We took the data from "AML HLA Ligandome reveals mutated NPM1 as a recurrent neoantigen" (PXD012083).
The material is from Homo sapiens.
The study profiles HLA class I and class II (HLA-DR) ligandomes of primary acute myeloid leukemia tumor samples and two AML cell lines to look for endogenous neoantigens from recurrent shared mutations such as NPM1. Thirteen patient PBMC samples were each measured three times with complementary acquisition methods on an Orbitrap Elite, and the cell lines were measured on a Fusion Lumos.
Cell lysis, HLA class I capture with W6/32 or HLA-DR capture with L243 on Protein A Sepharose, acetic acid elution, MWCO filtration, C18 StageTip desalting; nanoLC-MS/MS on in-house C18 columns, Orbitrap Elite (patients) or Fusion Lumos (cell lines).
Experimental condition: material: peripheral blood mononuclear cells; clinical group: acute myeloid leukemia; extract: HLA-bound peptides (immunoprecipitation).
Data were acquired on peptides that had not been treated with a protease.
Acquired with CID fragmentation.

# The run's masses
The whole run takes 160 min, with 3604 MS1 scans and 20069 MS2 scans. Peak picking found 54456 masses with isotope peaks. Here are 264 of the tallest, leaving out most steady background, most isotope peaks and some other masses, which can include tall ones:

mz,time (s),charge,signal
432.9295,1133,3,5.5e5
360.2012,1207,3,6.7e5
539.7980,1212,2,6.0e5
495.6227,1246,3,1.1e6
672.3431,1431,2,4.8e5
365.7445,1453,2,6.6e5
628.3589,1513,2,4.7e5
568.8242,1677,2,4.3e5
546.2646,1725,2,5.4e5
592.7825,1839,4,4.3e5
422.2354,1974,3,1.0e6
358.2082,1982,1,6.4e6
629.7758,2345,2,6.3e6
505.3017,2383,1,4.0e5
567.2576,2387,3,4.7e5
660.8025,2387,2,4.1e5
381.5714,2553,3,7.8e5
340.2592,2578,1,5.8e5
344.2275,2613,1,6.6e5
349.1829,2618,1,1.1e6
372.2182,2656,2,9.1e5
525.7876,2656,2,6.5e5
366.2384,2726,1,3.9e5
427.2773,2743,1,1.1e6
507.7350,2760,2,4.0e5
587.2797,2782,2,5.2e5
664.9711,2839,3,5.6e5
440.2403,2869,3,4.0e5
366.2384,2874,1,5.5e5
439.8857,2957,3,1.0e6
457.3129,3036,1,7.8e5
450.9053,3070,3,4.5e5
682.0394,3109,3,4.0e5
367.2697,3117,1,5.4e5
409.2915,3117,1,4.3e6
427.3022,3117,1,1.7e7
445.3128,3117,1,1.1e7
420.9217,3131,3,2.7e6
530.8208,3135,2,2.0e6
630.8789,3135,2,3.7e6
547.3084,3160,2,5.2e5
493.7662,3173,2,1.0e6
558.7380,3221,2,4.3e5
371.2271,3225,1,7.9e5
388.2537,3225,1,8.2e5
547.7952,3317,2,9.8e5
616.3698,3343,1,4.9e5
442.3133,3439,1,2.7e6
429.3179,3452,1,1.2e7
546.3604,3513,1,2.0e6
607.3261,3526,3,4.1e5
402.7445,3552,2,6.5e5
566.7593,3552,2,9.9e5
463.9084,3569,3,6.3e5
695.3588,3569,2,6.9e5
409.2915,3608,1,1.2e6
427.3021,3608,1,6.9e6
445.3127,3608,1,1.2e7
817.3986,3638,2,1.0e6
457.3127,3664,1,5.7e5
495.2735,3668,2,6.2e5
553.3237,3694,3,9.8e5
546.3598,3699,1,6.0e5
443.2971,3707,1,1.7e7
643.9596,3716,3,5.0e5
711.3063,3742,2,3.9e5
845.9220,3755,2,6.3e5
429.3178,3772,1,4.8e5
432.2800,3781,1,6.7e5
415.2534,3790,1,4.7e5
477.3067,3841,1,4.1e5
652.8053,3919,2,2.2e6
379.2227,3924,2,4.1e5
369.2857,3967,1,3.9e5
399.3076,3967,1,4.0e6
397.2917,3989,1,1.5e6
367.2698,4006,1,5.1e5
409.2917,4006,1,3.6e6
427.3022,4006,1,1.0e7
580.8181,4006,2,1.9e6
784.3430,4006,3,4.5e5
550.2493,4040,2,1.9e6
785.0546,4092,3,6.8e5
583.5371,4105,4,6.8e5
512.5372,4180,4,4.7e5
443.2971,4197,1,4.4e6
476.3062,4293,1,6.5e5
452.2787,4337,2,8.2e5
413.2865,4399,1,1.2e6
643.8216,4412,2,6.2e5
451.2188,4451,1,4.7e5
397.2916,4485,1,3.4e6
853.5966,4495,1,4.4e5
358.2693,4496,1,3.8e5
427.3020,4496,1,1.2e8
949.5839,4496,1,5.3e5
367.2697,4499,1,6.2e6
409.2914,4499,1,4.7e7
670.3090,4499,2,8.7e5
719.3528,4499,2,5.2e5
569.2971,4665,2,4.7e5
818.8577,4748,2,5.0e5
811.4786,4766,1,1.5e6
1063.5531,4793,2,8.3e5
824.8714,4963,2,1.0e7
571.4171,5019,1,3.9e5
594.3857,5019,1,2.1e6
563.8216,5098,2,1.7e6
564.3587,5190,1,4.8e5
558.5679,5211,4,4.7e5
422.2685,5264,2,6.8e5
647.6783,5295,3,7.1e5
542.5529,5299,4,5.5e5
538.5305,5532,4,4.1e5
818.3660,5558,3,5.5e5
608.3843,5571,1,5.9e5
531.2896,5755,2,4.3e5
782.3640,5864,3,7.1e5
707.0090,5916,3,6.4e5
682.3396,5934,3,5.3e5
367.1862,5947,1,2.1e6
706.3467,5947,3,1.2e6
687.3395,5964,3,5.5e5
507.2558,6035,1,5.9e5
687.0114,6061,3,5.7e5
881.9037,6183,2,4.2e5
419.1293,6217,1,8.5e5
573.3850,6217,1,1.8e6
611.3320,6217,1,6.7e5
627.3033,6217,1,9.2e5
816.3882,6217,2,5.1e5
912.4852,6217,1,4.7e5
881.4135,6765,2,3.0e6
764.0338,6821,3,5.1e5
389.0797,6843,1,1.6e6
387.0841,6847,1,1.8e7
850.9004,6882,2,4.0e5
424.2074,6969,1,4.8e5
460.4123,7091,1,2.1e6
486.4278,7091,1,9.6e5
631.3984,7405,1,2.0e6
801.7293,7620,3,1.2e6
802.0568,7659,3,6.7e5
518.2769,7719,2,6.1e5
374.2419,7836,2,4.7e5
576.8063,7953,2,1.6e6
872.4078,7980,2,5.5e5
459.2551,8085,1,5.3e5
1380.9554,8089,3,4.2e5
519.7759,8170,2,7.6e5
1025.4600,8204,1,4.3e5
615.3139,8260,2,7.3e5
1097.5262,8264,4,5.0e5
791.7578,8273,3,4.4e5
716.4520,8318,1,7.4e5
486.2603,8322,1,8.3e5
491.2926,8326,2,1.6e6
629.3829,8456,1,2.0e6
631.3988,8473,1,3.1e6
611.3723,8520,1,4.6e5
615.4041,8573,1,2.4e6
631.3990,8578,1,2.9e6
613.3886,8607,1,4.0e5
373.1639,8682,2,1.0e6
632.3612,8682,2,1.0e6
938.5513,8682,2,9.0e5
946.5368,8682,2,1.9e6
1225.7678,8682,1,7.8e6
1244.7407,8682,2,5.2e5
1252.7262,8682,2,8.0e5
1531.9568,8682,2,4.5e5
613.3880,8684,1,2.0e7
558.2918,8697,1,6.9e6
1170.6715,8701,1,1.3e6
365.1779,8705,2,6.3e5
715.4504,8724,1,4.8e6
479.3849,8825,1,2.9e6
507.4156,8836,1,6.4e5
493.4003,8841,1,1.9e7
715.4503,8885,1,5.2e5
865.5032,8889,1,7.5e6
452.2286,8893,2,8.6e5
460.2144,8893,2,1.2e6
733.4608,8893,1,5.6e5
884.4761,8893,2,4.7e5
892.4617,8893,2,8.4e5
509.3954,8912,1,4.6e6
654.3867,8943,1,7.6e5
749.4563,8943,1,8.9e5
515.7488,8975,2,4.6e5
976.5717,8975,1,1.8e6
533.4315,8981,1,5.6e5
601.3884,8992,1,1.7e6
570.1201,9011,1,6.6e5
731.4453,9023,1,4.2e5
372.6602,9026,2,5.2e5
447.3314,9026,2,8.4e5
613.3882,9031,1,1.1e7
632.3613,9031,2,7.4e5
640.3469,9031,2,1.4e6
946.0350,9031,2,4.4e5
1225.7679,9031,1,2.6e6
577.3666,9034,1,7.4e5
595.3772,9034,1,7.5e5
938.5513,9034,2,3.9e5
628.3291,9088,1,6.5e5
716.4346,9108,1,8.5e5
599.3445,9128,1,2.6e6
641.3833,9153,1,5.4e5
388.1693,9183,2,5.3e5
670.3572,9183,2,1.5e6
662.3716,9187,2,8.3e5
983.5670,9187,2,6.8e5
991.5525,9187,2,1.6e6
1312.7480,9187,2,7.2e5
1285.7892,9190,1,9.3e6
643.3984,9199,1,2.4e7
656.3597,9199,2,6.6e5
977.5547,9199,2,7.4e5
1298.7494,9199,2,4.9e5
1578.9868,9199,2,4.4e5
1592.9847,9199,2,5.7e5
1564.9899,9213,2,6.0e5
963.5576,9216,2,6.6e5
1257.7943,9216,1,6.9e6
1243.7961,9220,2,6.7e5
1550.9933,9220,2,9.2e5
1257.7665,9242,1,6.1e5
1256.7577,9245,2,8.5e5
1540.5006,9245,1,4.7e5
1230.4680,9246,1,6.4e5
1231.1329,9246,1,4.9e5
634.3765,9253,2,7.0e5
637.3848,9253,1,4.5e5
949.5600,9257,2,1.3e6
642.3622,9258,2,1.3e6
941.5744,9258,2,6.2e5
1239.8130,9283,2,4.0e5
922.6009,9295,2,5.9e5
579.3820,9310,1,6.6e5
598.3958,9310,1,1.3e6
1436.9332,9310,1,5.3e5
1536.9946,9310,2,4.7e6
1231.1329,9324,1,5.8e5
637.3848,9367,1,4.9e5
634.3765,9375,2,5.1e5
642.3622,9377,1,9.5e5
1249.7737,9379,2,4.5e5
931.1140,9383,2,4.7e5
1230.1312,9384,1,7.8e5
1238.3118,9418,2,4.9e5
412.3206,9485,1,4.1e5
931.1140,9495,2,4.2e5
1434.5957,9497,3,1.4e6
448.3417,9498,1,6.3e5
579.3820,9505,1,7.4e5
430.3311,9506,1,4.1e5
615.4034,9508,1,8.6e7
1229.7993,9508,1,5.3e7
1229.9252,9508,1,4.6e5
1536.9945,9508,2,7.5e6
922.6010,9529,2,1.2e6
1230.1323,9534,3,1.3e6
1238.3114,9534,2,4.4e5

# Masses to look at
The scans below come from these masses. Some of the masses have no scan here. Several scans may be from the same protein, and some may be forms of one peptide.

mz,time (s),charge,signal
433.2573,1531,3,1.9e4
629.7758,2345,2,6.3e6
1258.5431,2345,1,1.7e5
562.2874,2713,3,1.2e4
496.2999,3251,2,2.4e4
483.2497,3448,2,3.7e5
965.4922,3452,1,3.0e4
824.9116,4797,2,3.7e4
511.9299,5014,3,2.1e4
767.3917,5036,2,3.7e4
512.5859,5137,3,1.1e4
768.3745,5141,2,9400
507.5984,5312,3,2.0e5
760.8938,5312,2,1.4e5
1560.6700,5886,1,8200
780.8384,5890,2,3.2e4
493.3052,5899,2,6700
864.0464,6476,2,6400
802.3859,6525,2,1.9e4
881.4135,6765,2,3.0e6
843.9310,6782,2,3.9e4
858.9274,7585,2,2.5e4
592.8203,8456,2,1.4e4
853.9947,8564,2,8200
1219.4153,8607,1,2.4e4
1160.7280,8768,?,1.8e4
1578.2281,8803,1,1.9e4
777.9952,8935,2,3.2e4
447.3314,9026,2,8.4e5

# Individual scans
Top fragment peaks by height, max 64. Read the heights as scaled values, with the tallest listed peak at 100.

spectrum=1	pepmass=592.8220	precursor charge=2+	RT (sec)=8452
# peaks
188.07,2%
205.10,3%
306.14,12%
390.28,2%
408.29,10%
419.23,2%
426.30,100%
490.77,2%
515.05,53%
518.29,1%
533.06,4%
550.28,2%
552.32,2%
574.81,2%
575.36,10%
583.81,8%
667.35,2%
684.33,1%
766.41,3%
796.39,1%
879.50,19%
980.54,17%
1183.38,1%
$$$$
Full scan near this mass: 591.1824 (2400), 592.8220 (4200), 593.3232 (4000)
Best hit: KLFYDVITW, near certain, 99%
Ion assignments:
205.10  y1
306.14  y2
419.23  y3
490.77  b8++
518.29  y4
552.32  b4
583.81  prec-H2O++
667.35  b5
766.41  b6
796.39  y6
879.50  b7
980.54  b8

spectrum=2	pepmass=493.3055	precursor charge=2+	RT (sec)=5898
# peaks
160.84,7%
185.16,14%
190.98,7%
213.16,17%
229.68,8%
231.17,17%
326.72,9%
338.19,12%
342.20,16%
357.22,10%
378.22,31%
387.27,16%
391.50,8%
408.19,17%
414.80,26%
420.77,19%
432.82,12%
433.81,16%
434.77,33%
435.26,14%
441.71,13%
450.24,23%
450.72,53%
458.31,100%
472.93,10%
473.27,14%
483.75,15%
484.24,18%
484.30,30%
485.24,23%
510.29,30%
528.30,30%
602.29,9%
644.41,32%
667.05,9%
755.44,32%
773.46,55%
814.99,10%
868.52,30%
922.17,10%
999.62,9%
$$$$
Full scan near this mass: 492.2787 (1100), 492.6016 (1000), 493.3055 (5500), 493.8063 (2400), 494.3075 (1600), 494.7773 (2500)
Best hit: VLESVARIV, near certain, 99%
Ion assignments:
213.16  b2
231.17  y2
342.20  b3
378.22  b7++
387.27  y3
434.77  b8++
435.26  y8-NH3++
458.31  y4
484.30  prec-H2O++
510.29  b5-H2O
528.30  b5
644.41  y6
755.44  b7
773.46  y7
868.52  b8

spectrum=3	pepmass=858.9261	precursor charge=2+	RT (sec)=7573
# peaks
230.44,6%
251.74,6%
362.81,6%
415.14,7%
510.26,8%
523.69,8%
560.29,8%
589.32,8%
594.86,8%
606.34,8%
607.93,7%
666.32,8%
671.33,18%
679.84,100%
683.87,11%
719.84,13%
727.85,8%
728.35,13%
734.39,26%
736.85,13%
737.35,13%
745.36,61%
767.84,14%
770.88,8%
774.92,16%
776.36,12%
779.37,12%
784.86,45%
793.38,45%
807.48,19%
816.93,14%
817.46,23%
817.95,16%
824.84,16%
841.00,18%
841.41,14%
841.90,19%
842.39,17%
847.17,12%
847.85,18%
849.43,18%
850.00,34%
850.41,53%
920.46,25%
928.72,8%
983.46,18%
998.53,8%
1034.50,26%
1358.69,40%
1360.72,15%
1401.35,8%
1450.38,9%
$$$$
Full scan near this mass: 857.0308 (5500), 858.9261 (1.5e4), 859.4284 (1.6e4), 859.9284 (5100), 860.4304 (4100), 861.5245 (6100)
Best hit: LNMPNLNADQRNGFI, near certain, 99%
Ion assignments:
510.26  int. PNLNA
589.32  y5-NH3
606.34  y5
666.32  b6-NH3
671.33  y12-NH3++
679.84  y12++
719.84  b13++
734.39  y6
736.85  y13-NH3++
737.35  y13-NH3++ isotope
745.36  y13++
784.86  b14-NH3++
793.38  b14++
849.43  y7
850.41  prec-NH3++
920.46  y8
983.46  b9
1034.50  y9
1358.69  y12

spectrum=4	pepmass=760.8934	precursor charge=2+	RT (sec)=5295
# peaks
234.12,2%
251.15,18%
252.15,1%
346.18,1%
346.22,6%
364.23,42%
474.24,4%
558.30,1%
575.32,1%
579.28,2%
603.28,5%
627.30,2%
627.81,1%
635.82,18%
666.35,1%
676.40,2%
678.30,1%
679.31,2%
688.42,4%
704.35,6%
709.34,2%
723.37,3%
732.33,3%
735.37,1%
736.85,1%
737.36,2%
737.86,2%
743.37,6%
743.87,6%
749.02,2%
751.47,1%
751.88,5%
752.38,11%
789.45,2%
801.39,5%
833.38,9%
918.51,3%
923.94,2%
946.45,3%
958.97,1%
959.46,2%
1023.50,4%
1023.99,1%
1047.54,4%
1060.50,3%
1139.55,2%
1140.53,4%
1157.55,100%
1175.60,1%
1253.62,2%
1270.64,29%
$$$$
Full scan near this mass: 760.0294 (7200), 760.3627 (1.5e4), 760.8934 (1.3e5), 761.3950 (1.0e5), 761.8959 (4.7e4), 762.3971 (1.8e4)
Best hit: LHLPNLTEEQRNG, near certain, 99%
Ion assignments:
251.15  b2
346.18  y3
346.22  b3-H2O
364.23  b3
474.24  y4
558.30  b5-NH3
579.28  y10++
603.28  y5
635.82  y11++
688.42  b6
704.35  y12++
723.37  b12++
732.33  y6
751.88  prec-H2O++
752.38  prec-NH3++
789.45  b7
833.38  y7
918.51  b8
946.45  y8
1047.54  b9
1060.50  y9
1139.55  y10-H2O
1140.53  y10-NH3
1157.55  y10
1175.60  b10
1253.62  y11-NH3
1270.64  y11

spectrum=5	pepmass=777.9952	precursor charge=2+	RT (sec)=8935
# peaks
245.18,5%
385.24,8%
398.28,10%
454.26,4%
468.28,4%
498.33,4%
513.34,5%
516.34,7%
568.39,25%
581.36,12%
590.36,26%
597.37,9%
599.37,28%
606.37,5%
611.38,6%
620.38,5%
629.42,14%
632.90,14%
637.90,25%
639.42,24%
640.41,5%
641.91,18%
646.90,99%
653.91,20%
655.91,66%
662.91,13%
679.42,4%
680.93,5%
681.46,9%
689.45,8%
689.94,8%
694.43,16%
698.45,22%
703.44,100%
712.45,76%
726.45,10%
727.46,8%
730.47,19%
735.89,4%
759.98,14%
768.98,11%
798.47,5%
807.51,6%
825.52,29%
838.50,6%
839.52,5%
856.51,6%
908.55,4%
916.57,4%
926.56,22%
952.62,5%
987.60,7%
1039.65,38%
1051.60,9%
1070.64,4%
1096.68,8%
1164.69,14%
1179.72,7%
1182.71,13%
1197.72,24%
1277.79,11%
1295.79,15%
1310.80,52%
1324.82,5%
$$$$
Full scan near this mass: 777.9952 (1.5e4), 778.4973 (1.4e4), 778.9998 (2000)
Best hit: KLGVGIASVTLGTLLI, near certain, 99%
Ion assignments:
245.18  y2
385.24  int. LGTL
398.28  b4
498.33  y5-H2O
516.34  y5
568.39  b6
590.36  b13-H2O++
599.37  b13++
629.42  y6
639.42  b7
646.90  b14-H2O++
655.91  b14++
698.45  a8
703.44  b15-H2O++
712.45  b15++
726.45  b8
730.47  y7
768.98  prec-H2O++
807.51  b9-H2O
825.52  b9
908.55  b10-H2O
916.57  y9
926.56  b10
987.60  y10
1039.65  b11
1096.68  b12
1179.72  b13-H2O
1197.72  b13
1295.79  y14-H2O
1310.80  b14

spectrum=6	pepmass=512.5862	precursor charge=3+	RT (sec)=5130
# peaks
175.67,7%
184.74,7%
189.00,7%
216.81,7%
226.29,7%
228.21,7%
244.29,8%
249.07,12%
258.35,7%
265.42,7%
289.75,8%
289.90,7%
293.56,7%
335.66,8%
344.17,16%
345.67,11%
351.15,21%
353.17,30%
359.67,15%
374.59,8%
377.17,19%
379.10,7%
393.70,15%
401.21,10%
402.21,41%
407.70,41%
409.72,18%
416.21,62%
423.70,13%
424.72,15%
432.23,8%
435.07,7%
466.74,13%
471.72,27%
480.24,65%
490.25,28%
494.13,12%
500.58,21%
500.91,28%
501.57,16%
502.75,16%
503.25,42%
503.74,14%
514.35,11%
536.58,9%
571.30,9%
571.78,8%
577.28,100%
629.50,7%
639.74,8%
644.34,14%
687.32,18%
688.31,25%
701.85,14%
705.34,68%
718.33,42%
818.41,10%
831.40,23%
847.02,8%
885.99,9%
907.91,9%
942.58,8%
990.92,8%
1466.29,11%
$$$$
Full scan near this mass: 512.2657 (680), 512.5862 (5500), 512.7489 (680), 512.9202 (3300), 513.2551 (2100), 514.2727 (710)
Best hit: DQRNGFIQSLKDD, near certain, 99%
Ion assignments:
249.07  y2
344.17  y6-H2O++
351.15  b6-NH3++
353.17  y6++
359.67  b6++
377.17  y3
401.21  y7-NH3++
407.70  b7-NH3++
409.72  y7++
416.21  b7++
432.23  int. NGFI
471.72  b8-NH3++
480.24  b8++
490.25  y4
502.75  y9-H2O++
503.25  y9-NH3++
571.30  b10-H2O++
571.78  b10-NH3++
577.28  y5
644.34  b11++
687.32  y6-H2O
688.31  y6-NH3
701.85  b12++
705.34  y6
718.33  b6
818.41  y7
831.40  b7

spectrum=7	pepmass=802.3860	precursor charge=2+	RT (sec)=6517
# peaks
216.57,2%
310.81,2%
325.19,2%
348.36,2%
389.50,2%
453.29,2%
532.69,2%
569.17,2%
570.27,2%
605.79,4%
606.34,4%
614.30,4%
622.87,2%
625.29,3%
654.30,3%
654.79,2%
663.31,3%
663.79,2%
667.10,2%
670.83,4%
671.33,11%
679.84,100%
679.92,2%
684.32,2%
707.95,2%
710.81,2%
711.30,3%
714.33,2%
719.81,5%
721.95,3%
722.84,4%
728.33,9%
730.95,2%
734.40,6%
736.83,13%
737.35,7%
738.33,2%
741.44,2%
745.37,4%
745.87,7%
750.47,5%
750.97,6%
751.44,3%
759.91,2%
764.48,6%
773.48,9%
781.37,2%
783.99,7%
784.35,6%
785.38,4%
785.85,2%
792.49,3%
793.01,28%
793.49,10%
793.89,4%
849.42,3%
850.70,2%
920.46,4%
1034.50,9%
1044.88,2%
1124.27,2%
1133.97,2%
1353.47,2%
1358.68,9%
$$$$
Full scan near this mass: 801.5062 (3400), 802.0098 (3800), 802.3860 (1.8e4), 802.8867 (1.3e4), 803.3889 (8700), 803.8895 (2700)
Against scan 3, the neutral mass is about 113.08 Da lighter. Shared peaks include that scan's y5, y6, y7, y8, y9, y12, y12++ and y13++. Moved by the same mass, divided by the ion's charge: scan 3's b13++ to 663.31 (b12++ here), b14++ to 736.83 (b13++ here).
Best hit: NMPNLNADQRNGFI, near certain, 99%
Ion assignments:
325.19  int. PNL
570.27  b5
606.34  y5
654.30  b12-H2O++
654.79  b12-NH3++
663.31  b12++
670.83  y12-H2O++
671.33  y12-NH3++
679.84  y12++
684.32  b6
728.33  b13-NH3++
734.40  y6
736.83  b13++
737.35  b7-H2O
738.33  b7-NH3
745.37  y13++
745.87  y13++ isotope
849.42  y7
920.46  y8
1034.50  y9
1358.68  y12

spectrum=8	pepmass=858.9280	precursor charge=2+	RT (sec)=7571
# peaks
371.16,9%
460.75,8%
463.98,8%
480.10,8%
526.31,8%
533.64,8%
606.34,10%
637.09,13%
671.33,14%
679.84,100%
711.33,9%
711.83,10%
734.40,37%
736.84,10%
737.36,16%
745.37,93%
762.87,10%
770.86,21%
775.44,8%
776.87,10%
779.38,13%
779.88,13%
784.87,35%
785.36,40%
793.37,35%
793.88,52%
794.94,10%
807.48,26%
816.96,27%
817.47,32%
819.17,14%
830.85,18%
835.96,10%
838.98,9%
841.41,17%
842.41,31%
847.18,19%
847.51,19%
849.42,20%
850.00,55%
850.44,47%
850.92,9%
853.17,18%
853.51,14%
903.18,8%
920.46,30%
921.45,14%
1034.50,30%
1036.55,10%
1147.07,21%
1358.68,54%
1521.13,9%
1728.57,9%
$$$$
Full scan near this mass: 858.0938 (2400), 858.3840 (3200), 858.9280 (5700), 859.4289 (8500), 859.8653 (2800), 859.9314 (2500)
Same precursor as scan 3 and at about the same time. Shared peaks include that scan's y5, y6, y7, y8, y9, y12, y12++ and y13++.
Best hit: LNMPNLNADQRNGFI, near certain, 99%
Ion assignments:
606.34  y5
671.33  y12-NH3++
679.84  y12++
711.33  b13-NH3++
711.83  b13-NH3++ isotope
734.40  y6
736.84  y13-NH3++
745.37  y13++
779.38  b7-H2O
784.87  b14-NH3++
793.37  b14++
793.88  y14-NH3++
849.42  y7
850.44  b8-H2O
920.46  y8
1034.50  y9
1358.68  y12

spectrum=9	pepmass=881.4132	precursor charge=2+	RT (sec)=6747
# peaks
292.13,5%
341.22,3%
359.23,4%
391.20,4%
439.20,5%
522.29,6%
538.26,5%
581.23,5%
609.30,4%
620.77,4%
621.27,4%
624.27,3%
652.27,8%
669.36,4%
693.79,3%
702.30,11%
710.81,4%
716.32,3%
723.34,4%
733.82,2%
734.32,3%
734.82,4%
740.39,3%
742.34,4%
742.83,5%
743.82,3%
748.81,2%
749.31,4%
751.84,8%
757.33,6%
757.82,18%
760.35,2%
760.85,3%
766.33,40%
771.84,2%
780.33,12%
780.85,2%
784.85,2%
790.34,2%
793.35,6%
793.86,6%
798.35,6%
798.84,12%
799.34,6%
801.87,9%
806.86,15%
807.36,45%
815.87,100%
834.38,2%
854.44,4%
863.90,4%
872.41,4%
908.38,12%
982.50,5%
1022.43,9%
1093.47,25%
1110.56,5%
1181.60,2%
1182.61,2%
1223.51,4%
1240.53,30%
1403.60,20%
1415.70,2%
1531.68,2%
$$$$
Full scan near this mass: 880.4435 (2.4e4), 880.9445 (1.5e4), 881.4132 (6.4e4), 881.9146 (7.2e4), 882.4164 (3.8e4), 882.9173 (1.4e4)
Best hit: AQHDEAQQNAFYQVL, near certain, 99%
Ion assignments:
292.13  int. YQ
341.22  y3-H2O
359.23  y3
391.20  int. YQV
439.20  int. FYQ
522.29  y4
538.26  int. FYQV
581.23  b5
620.77  b11++
621.27  b11++ isotope
624.27  a6
652.27  b6
669.36  y5
693.79  b12-NH3++
702.30  b12++
740.39  y6
757.33  b13-H2O++
757.82  b13-NH3++
766.33  b13++
780.33  b7
806.86  b14-H2O++
807.36  b14-NH3++
815.87  b14++
854.44  y7
872.41  prec-H2O++
908.38  b8
982.50  y8
1022.43  b9
1093.47  b10
1110.56  y9
1181.60  y10
1182.61  y10 isotope
1223.51  b11-NH3
1240.53  b11
1403.60  b12
1531.68  b13

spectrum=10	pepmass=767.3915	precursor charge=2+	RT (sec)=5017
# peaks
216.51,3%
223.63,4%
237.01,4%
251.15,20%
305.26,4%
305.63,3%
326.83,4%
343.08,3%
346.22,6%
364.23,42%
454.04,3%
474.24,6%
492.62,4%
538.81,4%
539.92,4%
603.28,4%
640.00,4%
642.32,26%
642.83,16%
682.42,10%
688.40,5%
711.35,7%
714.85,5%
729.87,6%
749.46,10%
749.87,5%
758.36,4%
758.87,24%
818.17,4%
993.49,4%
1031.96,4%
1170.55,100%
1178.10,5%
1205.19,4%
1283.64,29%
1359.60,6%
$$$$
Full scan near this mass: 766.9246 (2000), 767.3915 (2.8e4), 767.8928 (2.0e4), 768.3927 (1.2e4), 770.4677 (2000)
Best hit: LHLPNLNEEQRNG, near certain, 99%
Ion assignments:
251.15  b2
346.22  b3-H2O
364.23  b3
474.24  y4
603.28  y5
642.32  y11++
688.40  b6
729.87  b12++
758.87  prec-NH3++
1170.55  y10
1283.64  y11

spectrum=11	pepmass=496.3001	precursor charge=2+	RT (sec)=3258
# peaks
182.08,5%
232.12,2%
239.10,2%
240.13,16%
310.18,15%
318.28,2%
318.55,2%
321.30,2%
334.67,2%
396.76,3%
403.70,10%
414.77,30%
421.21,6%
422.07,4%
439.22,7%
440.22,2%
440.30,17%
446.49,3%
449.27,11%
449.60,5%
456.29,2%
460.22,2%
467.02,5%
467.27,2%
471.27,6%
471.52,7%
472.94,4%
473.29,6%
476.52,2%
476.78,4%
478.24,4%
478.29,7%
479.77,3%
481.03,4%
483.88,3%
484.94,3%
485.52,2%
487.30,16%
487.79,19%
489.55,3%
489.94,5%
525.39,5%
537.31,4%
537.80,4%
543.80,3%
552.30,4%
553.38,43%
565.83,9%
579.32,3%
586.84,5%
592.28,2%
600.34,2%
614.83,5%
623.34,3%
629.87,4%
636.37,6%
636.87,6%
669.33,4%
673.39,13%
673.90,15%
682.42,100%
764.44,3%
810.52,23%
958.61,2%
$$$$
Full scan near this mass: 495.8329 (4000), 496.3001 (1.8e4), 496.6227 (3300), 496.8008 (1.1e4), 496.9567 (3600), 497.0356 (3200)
Best hit: ARVIIEKY, near certain, 98%
Ion assignments:
310.18  y2
396.76  b7-H2O++
421.21  y3-H2O
439.22  y3
440.30  b4
487.30  prec-H2O++
487.79  prec-NH3++
525.39  a5
552.30  y4
553.38  b5
682.42  b6
764.44  y6
810.52  b7

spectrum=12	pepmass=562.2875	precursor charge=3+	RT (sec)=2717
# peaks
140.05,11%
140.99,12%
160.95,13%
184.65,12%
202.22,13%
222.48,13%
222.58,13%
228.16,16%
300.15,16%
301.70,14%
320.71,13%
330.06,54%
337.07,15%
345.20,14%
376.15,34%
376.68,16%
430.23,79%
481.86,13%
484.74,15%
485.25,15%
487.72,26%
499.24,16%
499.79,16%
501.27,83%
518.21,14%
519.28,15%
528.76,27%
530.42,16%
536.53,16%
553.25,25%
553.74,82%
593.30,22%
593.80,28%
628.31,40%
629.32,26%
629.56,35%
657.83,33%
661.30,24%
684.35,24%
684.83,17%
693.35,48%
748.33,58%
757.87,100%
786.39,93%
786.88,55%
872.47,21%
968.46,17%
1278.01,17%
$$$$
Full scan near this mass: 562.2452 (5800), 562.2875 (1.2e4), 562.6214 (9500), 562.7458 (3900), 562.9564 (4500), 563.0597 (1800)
Best hit: LGEAQKLNDSQAPKAD, near certain, 99%
Ion assignments:
300.15  b3
430.23  y4
485.25  b9++
499.24  b5
501.27  y5
528.76  b10++
593.80  y11++
628.31  b12++
629.32  y6
657.83  y12++
684.35  y13-H2O++
684.83  y13-NH3++
693.35  y13++
757.87  y14++
786.39  y15++

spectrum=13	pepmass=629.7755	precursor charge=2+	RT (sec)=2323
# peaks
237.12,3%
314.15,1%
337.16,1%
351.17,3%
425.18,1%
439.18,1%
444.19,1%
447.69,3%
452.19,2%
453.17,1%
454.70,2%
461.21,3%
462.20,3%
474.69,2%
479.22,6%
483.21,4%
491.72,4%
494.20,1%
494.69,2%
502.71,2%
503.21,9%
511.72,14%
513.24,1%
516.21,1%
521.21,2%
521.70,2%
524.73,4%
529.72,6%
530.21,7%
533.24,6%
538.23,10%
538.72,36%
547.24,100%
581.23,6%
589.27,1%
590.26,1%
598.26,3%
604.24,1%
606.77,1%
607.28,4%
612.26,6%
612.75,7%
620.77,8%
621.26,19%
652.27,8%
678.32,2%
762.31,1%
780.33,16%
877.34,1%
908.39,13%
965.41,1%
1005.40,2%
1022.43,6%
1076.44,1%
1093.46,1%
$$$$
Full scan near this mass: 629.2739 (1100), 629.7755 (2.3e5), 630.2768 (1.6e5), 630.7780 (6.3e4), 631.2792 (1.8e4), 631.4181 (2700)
Relative to scan 9, this peptide measures about 503.28 Da lighter. Recurring here: scan 9's b5, b6, b7, b8, b9 and b10. Moved by the same mass: that scan's y6 to 237.12 (y2 here), y7 to 351.17 (y3 here), y8 to 479.22 (y4 here), y9 to 607.28 (y5 here), y10 to 678.32 (y6 here).
Best hit: AQHDEAQQNAF, near certain, 99%
Ion assignments:
237.12  y2
314.15  int. QNA
337.16  b3
351.17  y3
452.19  b4
453.17  int. HDEA
454.70  b8++
461.21  y4-H2O
462.20  y4-NH3
479.22  y4
502.71  b9-H2O++
503.21  b9-NH3++
511.72  b9++
538.23  b10-H2O++
538.72  b10-NH3++
547.24  b10++
581.23  b5
590.26  y5-NH3
607.28  y5
620.77  prec-H2O++
621.26  prec-NH3++
652.27  b6
678.32  y6
762.31  b7-H2O
780.33  b7
908.39  b8
1005.40  b9-NH3
1022.43  b9
1076.44  b10-NH3
1093.46  b10

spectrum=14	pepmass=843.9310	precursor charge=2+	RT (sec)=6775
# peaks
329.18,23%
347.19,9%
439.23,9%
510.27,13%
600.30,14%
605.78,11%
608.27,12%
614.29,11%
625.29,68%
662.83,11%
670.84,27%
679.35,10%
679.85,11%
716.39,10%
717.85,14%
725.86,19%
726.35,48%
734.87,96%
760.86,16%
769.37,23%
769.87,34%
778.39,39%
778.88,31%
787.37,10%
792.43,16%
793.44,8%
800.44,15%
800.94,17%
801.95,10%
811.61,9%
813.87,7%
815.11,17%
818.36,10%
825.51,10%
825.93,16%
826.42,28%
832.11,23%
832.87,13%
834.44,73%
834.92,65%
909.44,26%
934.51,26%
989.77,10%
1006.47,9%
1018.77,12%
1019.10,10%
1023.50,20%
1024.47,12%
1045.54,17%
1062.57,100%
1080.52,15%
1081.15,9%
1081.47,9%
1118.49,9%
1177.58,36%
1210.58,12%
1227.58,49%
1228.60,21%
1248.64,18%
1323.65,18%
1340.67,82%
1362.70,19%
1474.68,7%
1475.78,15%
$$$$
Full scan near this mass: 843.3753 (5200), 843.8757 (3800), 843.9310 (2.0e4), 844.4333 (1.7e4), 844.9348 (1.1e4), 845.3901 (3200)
Best hit: PNLNADQRNGFIQSL, near certain, 99%
Ion assignments:
329.18  y3-H2O
347.19  y3
439.23  b4
510.27  b5
605.78  b11-NH3++
608.27  b6-NH3
614.29  b11++
625.29  b6
670.84  b12++
725.86  b13-H2O++
726.35  b13-NH3++
734.87  b13++
769.37  b14-H2O++
769.87  b14-NH3++
778.39  b14++
834.92  prec-H2O++
934.51  y8
1006.47  b9-NH3
1023.50  b9
1045.54  y9-NH3
1062.57  y9
1080.52  b10
1210.58  b11-NH3
1227.58  b11
1248.64  y11
1323.65  b12-NH3
1340.67  b12
1475.78  y13

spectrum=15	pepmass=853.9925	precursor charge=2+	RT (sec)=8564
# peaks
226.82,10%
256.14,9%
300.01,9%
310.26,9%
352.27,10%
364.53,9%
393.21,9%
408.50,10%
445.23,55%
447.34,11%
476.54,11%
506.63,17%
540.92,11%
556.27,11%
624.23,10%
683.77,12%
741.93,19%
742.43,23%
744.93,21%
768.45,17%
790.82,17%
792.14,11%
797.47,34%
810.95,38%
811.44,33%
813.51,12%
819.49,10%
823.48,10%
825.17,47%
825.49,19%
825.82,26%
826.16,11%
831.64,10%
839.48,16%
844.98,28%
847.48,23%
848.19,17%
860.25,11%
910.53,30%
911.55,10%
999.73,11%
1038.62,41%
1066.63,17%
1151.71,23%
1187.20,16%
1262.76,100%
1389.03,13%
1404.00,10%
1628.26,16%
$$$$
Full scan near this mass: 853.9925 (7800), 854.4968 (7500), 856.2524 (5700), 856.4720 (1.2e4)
Best hit: (pyro)-QLPAYLKRLPVPESI, near certain, 99%
Ion assignments:
393.21  b4
445.23  y4
556.27  b5
741.93  y13++
742.43  y13++ isotope
744.93  b13++
844.98  prec-H2O++
910.53  y8
1038.62  y9
1066.63  b9
1151.71  y10
1262.76  b11

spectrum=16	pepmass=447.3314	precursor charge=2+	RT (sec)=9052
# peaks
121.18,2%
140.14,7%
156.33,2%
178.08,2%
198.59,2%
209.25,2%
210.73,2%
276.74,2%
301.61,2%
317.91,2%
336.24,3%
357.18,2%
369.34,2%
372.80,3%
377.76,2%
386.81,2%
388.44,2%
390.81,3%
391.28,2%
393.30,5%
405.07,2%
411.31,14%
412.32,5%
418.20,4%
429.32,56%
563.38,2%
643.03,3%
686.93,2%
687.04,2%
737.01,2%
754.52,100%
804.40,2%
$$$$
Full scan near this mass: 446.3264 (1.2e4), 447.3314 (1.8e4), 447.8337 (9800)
Best hit: no reliable match

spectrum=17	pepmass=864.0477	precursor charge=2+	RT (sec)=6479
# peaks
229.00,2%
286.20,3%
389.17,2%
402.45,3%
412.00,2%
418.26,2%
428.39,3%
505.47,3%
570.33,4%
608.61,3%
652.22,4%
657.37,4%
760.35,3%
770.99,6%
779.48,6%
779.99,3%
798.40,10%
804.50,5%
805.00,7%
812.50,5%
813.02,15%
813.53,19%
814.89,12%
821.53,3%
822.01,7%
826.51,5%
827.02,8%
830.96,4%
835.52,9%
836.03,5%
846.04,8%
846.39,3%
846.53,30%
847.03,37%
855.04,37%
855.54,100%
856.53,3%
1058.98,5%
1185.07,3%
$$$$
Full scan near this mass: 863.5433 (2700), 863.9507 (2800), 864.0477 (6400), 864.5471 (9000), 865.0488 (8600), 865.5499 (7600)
Best hit: no reliable match

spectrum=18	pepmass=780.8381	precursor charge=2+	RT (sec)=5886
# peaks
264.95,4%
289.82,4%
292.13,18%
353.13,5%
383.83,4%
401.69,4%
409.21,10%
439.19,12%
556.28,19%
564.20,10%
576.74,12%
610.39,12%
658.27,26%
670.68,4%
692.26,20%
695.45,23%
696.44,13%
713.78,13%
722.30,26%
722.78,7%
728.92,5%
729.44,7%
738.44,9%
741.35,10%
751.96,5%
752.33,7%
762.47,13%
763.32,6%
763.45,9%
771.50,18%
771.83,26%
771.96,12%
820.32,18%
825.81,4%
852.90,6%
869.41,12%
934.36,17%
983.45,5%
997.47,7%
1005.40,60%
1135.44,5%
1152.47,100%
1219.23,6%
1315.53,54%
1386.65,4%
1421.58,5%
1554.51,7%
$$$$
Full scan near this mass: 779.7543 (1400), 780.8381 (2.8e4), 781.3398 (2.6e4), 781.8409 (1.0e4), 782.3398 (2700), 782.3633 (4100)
Best hit: (pyro)-QHDEAQQNAFYQV, near certain, 99%
Ion assignments:
292.13  int. YQ
409.21  y3
439.19  int. FYQ
556.28  y4
564.20  b5
576.74  b10++
658.27  b11++
692.26  b6
713.78  b12-NH3++
722.30  b12++
741.35  y6
771.83  prec-H2O++
820.32  b7
869.41  y7
934.36  b8
997.47  y8
1005.40  b9
1135.44  b10-NH3
1152.47  b10
1315.53  b11

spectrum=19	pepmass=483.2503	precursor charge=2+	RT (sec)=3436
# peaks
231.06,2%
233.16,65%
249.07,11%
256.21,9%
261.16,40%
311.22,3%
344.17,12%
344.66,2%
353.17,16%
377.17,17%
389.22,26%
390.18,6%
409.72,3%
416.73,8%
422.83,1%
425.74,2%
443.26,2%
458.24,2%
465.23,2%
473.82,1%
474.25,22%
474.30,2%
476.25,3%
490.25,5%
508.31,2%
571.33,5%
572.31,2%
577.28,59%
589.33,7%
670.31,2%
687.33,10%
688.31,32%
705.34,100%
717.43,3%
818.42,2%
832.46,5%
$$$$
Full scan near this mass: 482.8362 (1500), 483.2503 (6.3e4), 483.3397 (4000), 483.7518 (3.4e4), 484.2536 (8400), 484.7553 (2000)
Compared with scan 6, the neutral mass is about 570.25 Da lighter. Recurring here: that scan's y2, y3, y4, y5, y6, y6++, y7 and y7++. Moved by the same mass, divided by the ion's charge: that scan's b12++ to 416.73 (b7++ here).
Best hit: FIQSLKDD, near certain, 99%
Ion assignments:
231.06  y2-H2O
233.16  a2
249.07  y2
261.16  b2
344.17  y6-H2O++
344.66  y6-NH3++
353.17  y6++
377.17  y3
389.22  b3
409.72  y7++
416.73  b7++
458.24  b4-H2O
474.25  prec-H2O++
476.25  b4
490.25  y4
571.33  b5-H2O
572.31  b5-NH3
577.28  y5
589.33  b5
687.33  y6-H2O
688.31  y6-NH3
705.34  y6
717.43  b6
818.42  y7
832.46  b7

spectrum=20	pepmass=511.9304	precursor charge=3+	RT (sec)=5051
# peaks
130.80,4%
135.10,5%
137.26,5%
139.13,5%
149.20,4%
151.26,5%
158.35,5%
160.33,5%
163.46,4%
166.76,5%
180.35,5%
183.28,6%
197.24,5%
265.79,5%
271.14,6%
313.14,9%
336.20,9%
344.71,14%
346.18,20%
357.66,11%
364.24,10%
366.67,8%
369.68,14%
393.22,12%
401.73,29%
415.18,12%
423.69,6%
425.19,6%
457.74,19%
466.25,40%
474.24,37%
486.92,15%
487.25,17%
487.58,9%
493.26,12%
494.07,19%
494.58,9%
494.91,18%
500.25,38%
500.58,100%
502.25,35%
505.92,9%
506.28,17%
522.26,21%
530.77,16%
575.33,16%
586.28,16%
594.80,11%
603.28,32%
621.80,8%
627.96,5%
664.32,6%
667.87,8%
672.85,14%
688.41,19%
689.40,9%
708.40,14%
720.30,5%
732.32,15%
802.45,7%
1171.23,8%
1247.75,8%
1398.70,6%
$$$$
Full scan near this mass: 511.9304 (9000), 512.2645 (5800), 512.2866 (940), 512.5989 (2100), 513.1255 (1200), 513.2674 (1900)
Same neutral mass as scan 10, at another charge. The peaks in common include scan 10's b3, b6, y4 and y5.
Best hit: LHLPNLNEEQRNG, near certain, 99%
Ion assignments:
336.20  b6-NH3++
344.71  b6++
346.18  y3
357.66  y6-H2O++
364.24  b3
366.67  y6++
393.22  b7-NH3++
401.73  b7++
415.18  y7-NH3++
423.69  y7++
457.74  b8-NH3++
466.25  b8++
474.24  y4
505.92  prec-H2O+++
522.26  b9-NH3++
530.77  b9++
575.33  b5
586.28  b10-NH3++
594.80  b10++
603.28  y5
672.85  b11++
688.41  b6
732.32  y6
802.45  b7

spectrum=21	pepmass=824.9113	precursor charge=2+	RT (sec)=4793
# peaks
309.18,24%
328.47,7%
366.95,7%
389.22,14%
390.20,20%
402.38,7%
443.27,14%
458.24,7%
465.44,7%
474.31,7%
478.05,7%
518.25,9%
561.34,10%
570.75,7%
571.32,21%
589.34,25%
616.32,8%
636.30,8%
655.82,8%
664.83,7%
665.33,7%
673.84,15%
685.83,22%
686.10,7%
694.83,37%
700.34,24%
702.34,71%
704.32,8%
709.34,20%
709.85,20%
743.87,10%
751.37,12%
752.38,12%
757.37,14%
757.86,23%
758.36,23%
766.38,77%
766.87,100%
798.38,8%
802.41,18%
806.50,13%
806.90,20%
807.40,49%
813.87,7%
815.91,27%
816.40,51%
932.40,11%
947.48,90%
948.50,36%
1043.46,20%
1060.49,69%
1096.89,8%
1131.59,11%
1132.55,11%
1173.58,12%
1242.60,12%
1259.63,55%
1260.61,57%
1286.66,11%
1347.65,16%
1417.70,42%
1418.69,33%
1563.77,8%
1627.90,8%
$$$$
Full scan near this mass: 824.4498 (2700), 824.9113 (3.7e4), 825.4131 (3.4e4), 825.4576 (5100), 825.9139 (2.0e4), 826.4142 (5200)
Compared with scan 19, the neutral mass is about 683.32 Da heavier. The peaks in common include that scan's b3 and b5. Shifted by that mass, divided by the ion's charge: that scan's y2 to 932.40 (y9 here), y3 to 1060.49 (y10 here), y4 to 1173.58 (y11 here), y5 to 1260.61 (y12 here), y6++ to 694.83 (y13++ here).
Best hit: FIQSLKDDPSQSANV, near certain, 99%
Ion assignments:
389.22  b3
390.20  y4
458.24  b4-H2O
518.25  y5
561.34  a5
571.32  b5-H2O
589.34  b5
664.83  b12-H2O++
665.33  b12-NH3++
673.84  b12++
685.83  y13-H2O++
694.83  y13++
700.34  b13-H2O++
702.34  y7
709.34  b13++
751.37  y14++
757.37  b14-H2O++
757.86  b14-NH3++
766.38  b14++
815.91  prec-H2O++
816.40  prec-NH3++
932.40  y9
947.48  b8
1043.46  y10-NH3
1060.49  y10
1131.59  b10
1173.58  y11
1242.60  b11-NH3
1259.63  b11
1260.61  y12
1417.70  b13

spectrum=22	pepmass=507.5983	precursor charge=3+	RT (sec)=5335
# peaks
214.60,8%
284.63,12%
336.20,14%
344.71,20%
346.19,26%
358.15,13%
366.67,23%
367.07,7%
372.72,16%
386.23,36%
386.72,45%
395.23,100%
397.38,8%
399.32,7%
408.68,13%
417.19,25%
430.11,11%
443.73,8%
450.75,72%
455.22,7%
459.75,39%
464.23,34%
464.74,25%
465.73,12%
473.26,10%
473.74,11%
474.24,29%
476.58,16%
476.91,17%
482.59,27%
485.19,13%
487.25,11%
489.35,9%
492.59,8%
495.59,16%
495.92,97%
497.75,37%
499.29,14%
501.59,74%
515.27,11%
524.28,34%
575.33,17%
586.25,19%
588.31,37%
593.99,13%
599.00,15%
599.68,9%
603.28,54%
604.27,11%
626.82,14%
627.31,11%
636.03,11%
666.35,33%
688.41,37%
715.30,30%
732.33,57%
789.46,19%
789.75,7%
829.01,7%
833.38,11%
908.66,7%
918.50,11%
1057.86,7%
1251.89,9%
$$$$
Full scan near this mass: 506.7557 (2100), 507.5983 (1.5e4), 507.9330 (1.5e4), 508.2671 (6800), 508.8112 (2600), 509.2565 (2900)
Same neutral mass as scan 4, at another charge. Recurring here: scan 4's b6, b7, b8, y3, y4, y5, y6 and y7.
Best hit: LHLPNLTEEQRNG, near certain, 99%
Ion assignments:
336.20  b6-NH3++
344.71  b6++
346.19  y3
358.15  y6-NH3++
366.67  y6++
386.23  b7-H2O++
386.72  b7-NH3++
395.23  b7++
408.68  y7-NH3++
417.19  y7++
450.75  b8-H2O++
459.75  b8++
473.74  y8++
474.24  y4
501.59  prec-H2O+++
515.27  b9-H2O++
524.28  b9++
575.33  b5
586.25  y5-NH3
588.31  b10++
603.28  y5
626.82  y11-H2O++
627.31  y11-NH3++
666.35  b11++
688.41  b6
715.30  y6-NH3
732.33  y6
789.46  b7
833.38  y7
918.50  b8

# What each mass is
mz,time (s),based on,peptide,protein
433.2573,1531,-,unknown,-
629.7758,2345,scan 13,AQHDEAQQNAF,"spa of Staphylococcus aureus, a contaminant"
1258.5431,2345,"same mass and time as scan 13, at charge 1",AQHDEAQQNAF,"spa of Staphylococcus aureus, a contaminant"
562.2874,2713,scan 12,LGEAQKLNDSQAPKAD,"spa of Staphylococcus aureus, a contaminant"
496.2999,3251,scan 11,ARVIIEKY,RPS17
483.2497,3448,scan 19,FIQSLKDD,"spa of Staphylococcus aureus, a contaminant"
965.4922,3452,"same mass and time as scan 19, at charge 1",FIQSLKDD,"spa of Staphylococcus aureus, a contaminant"
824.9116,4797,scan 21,FIQSLKDDPSQSANV,"spa of Staphylococcus aureus, a contaminant"
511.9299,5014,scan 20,LHLPNLNEEQRNG,"spa of Staphylococcus aureus, a contaminant"
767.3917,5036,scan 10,LHLPNLNEEQRNG,"spa of Staphylococcus aureus, a contaminant"
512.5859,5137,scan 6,DQRNGFIQSLKDD,"spa of Staphylococcus aureus, a contaminant"
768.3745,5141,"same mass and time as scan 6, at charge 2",DQRNGFIQSLKDD,"spa of Staphylococcus aureus, a contaminant"
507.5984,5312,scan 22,LHLPNLTEEQRNG,"spa of Staphylococcus aureus, a contaminant"
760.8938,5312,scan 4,LHLPNLTEEQRNG,"spa of Staphylococcus aureus, a contaminant"
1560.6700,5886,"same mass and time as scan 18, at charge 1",(pyro)-QHDEAQQNAFYQV,"spa of Staphylococcus aureus, a contaminant"
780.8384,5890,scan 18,(pyro)-QHDEAQQNAFYQV,"spa of Staphylococcus aureus, a contaminant"
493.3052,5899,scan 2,VLESVARIV,CISD2
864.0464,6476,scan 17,unknown,-
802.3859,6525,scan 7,NMPNLNADQRNGFI,"spa of Staphylococcus aureus, a contaminant"
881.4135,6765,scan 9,AQHDEAQQNAFYQVL,"spa of Staphylococcus aureus, a contaminant"
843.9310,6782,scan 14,PNLNADQRNGFIQSL,"spa of Staphylococcus aureus, a contaminant"
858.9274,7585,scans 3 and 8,LNMPNLNADQRNGFI,"spa of Staphylococcus aureus, a contaminant"
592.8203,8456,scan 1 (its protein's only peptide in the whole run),KLFYDVITW,MBOAT2 (rests on one peptide)
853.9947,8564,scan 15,(pyro)-QLPAYLKRLPVPESI,CISD2
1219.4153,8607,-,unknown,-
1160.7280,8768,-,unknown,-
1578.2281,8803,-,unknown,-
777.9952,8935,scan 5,KLGVGIASVTLGTLLI,"spa of Staphylococcus aureus, a contaminant"
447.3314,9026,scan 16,unknown,-

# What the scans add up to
- Scans 2 and 15: 2 peptides of CDGSH iron-sulfur domain-containing protein 2 (CISD2, Q8N5K1). These scans cover residues 2-10 and 13-27 of its 135 residues.
- Scans 3, 4, 5, 6, 7, 8, 9, 10, 12, 13, 14, 18, 19, 20, 21 and 22: 13 peptides of Immunoglobulin G-binding protein A (spa, P38507, Staphylococcus aureus), a common contaminant. These scans cover residues 11-26, 37-94, 228-240 and 286-298 of its 508 residues.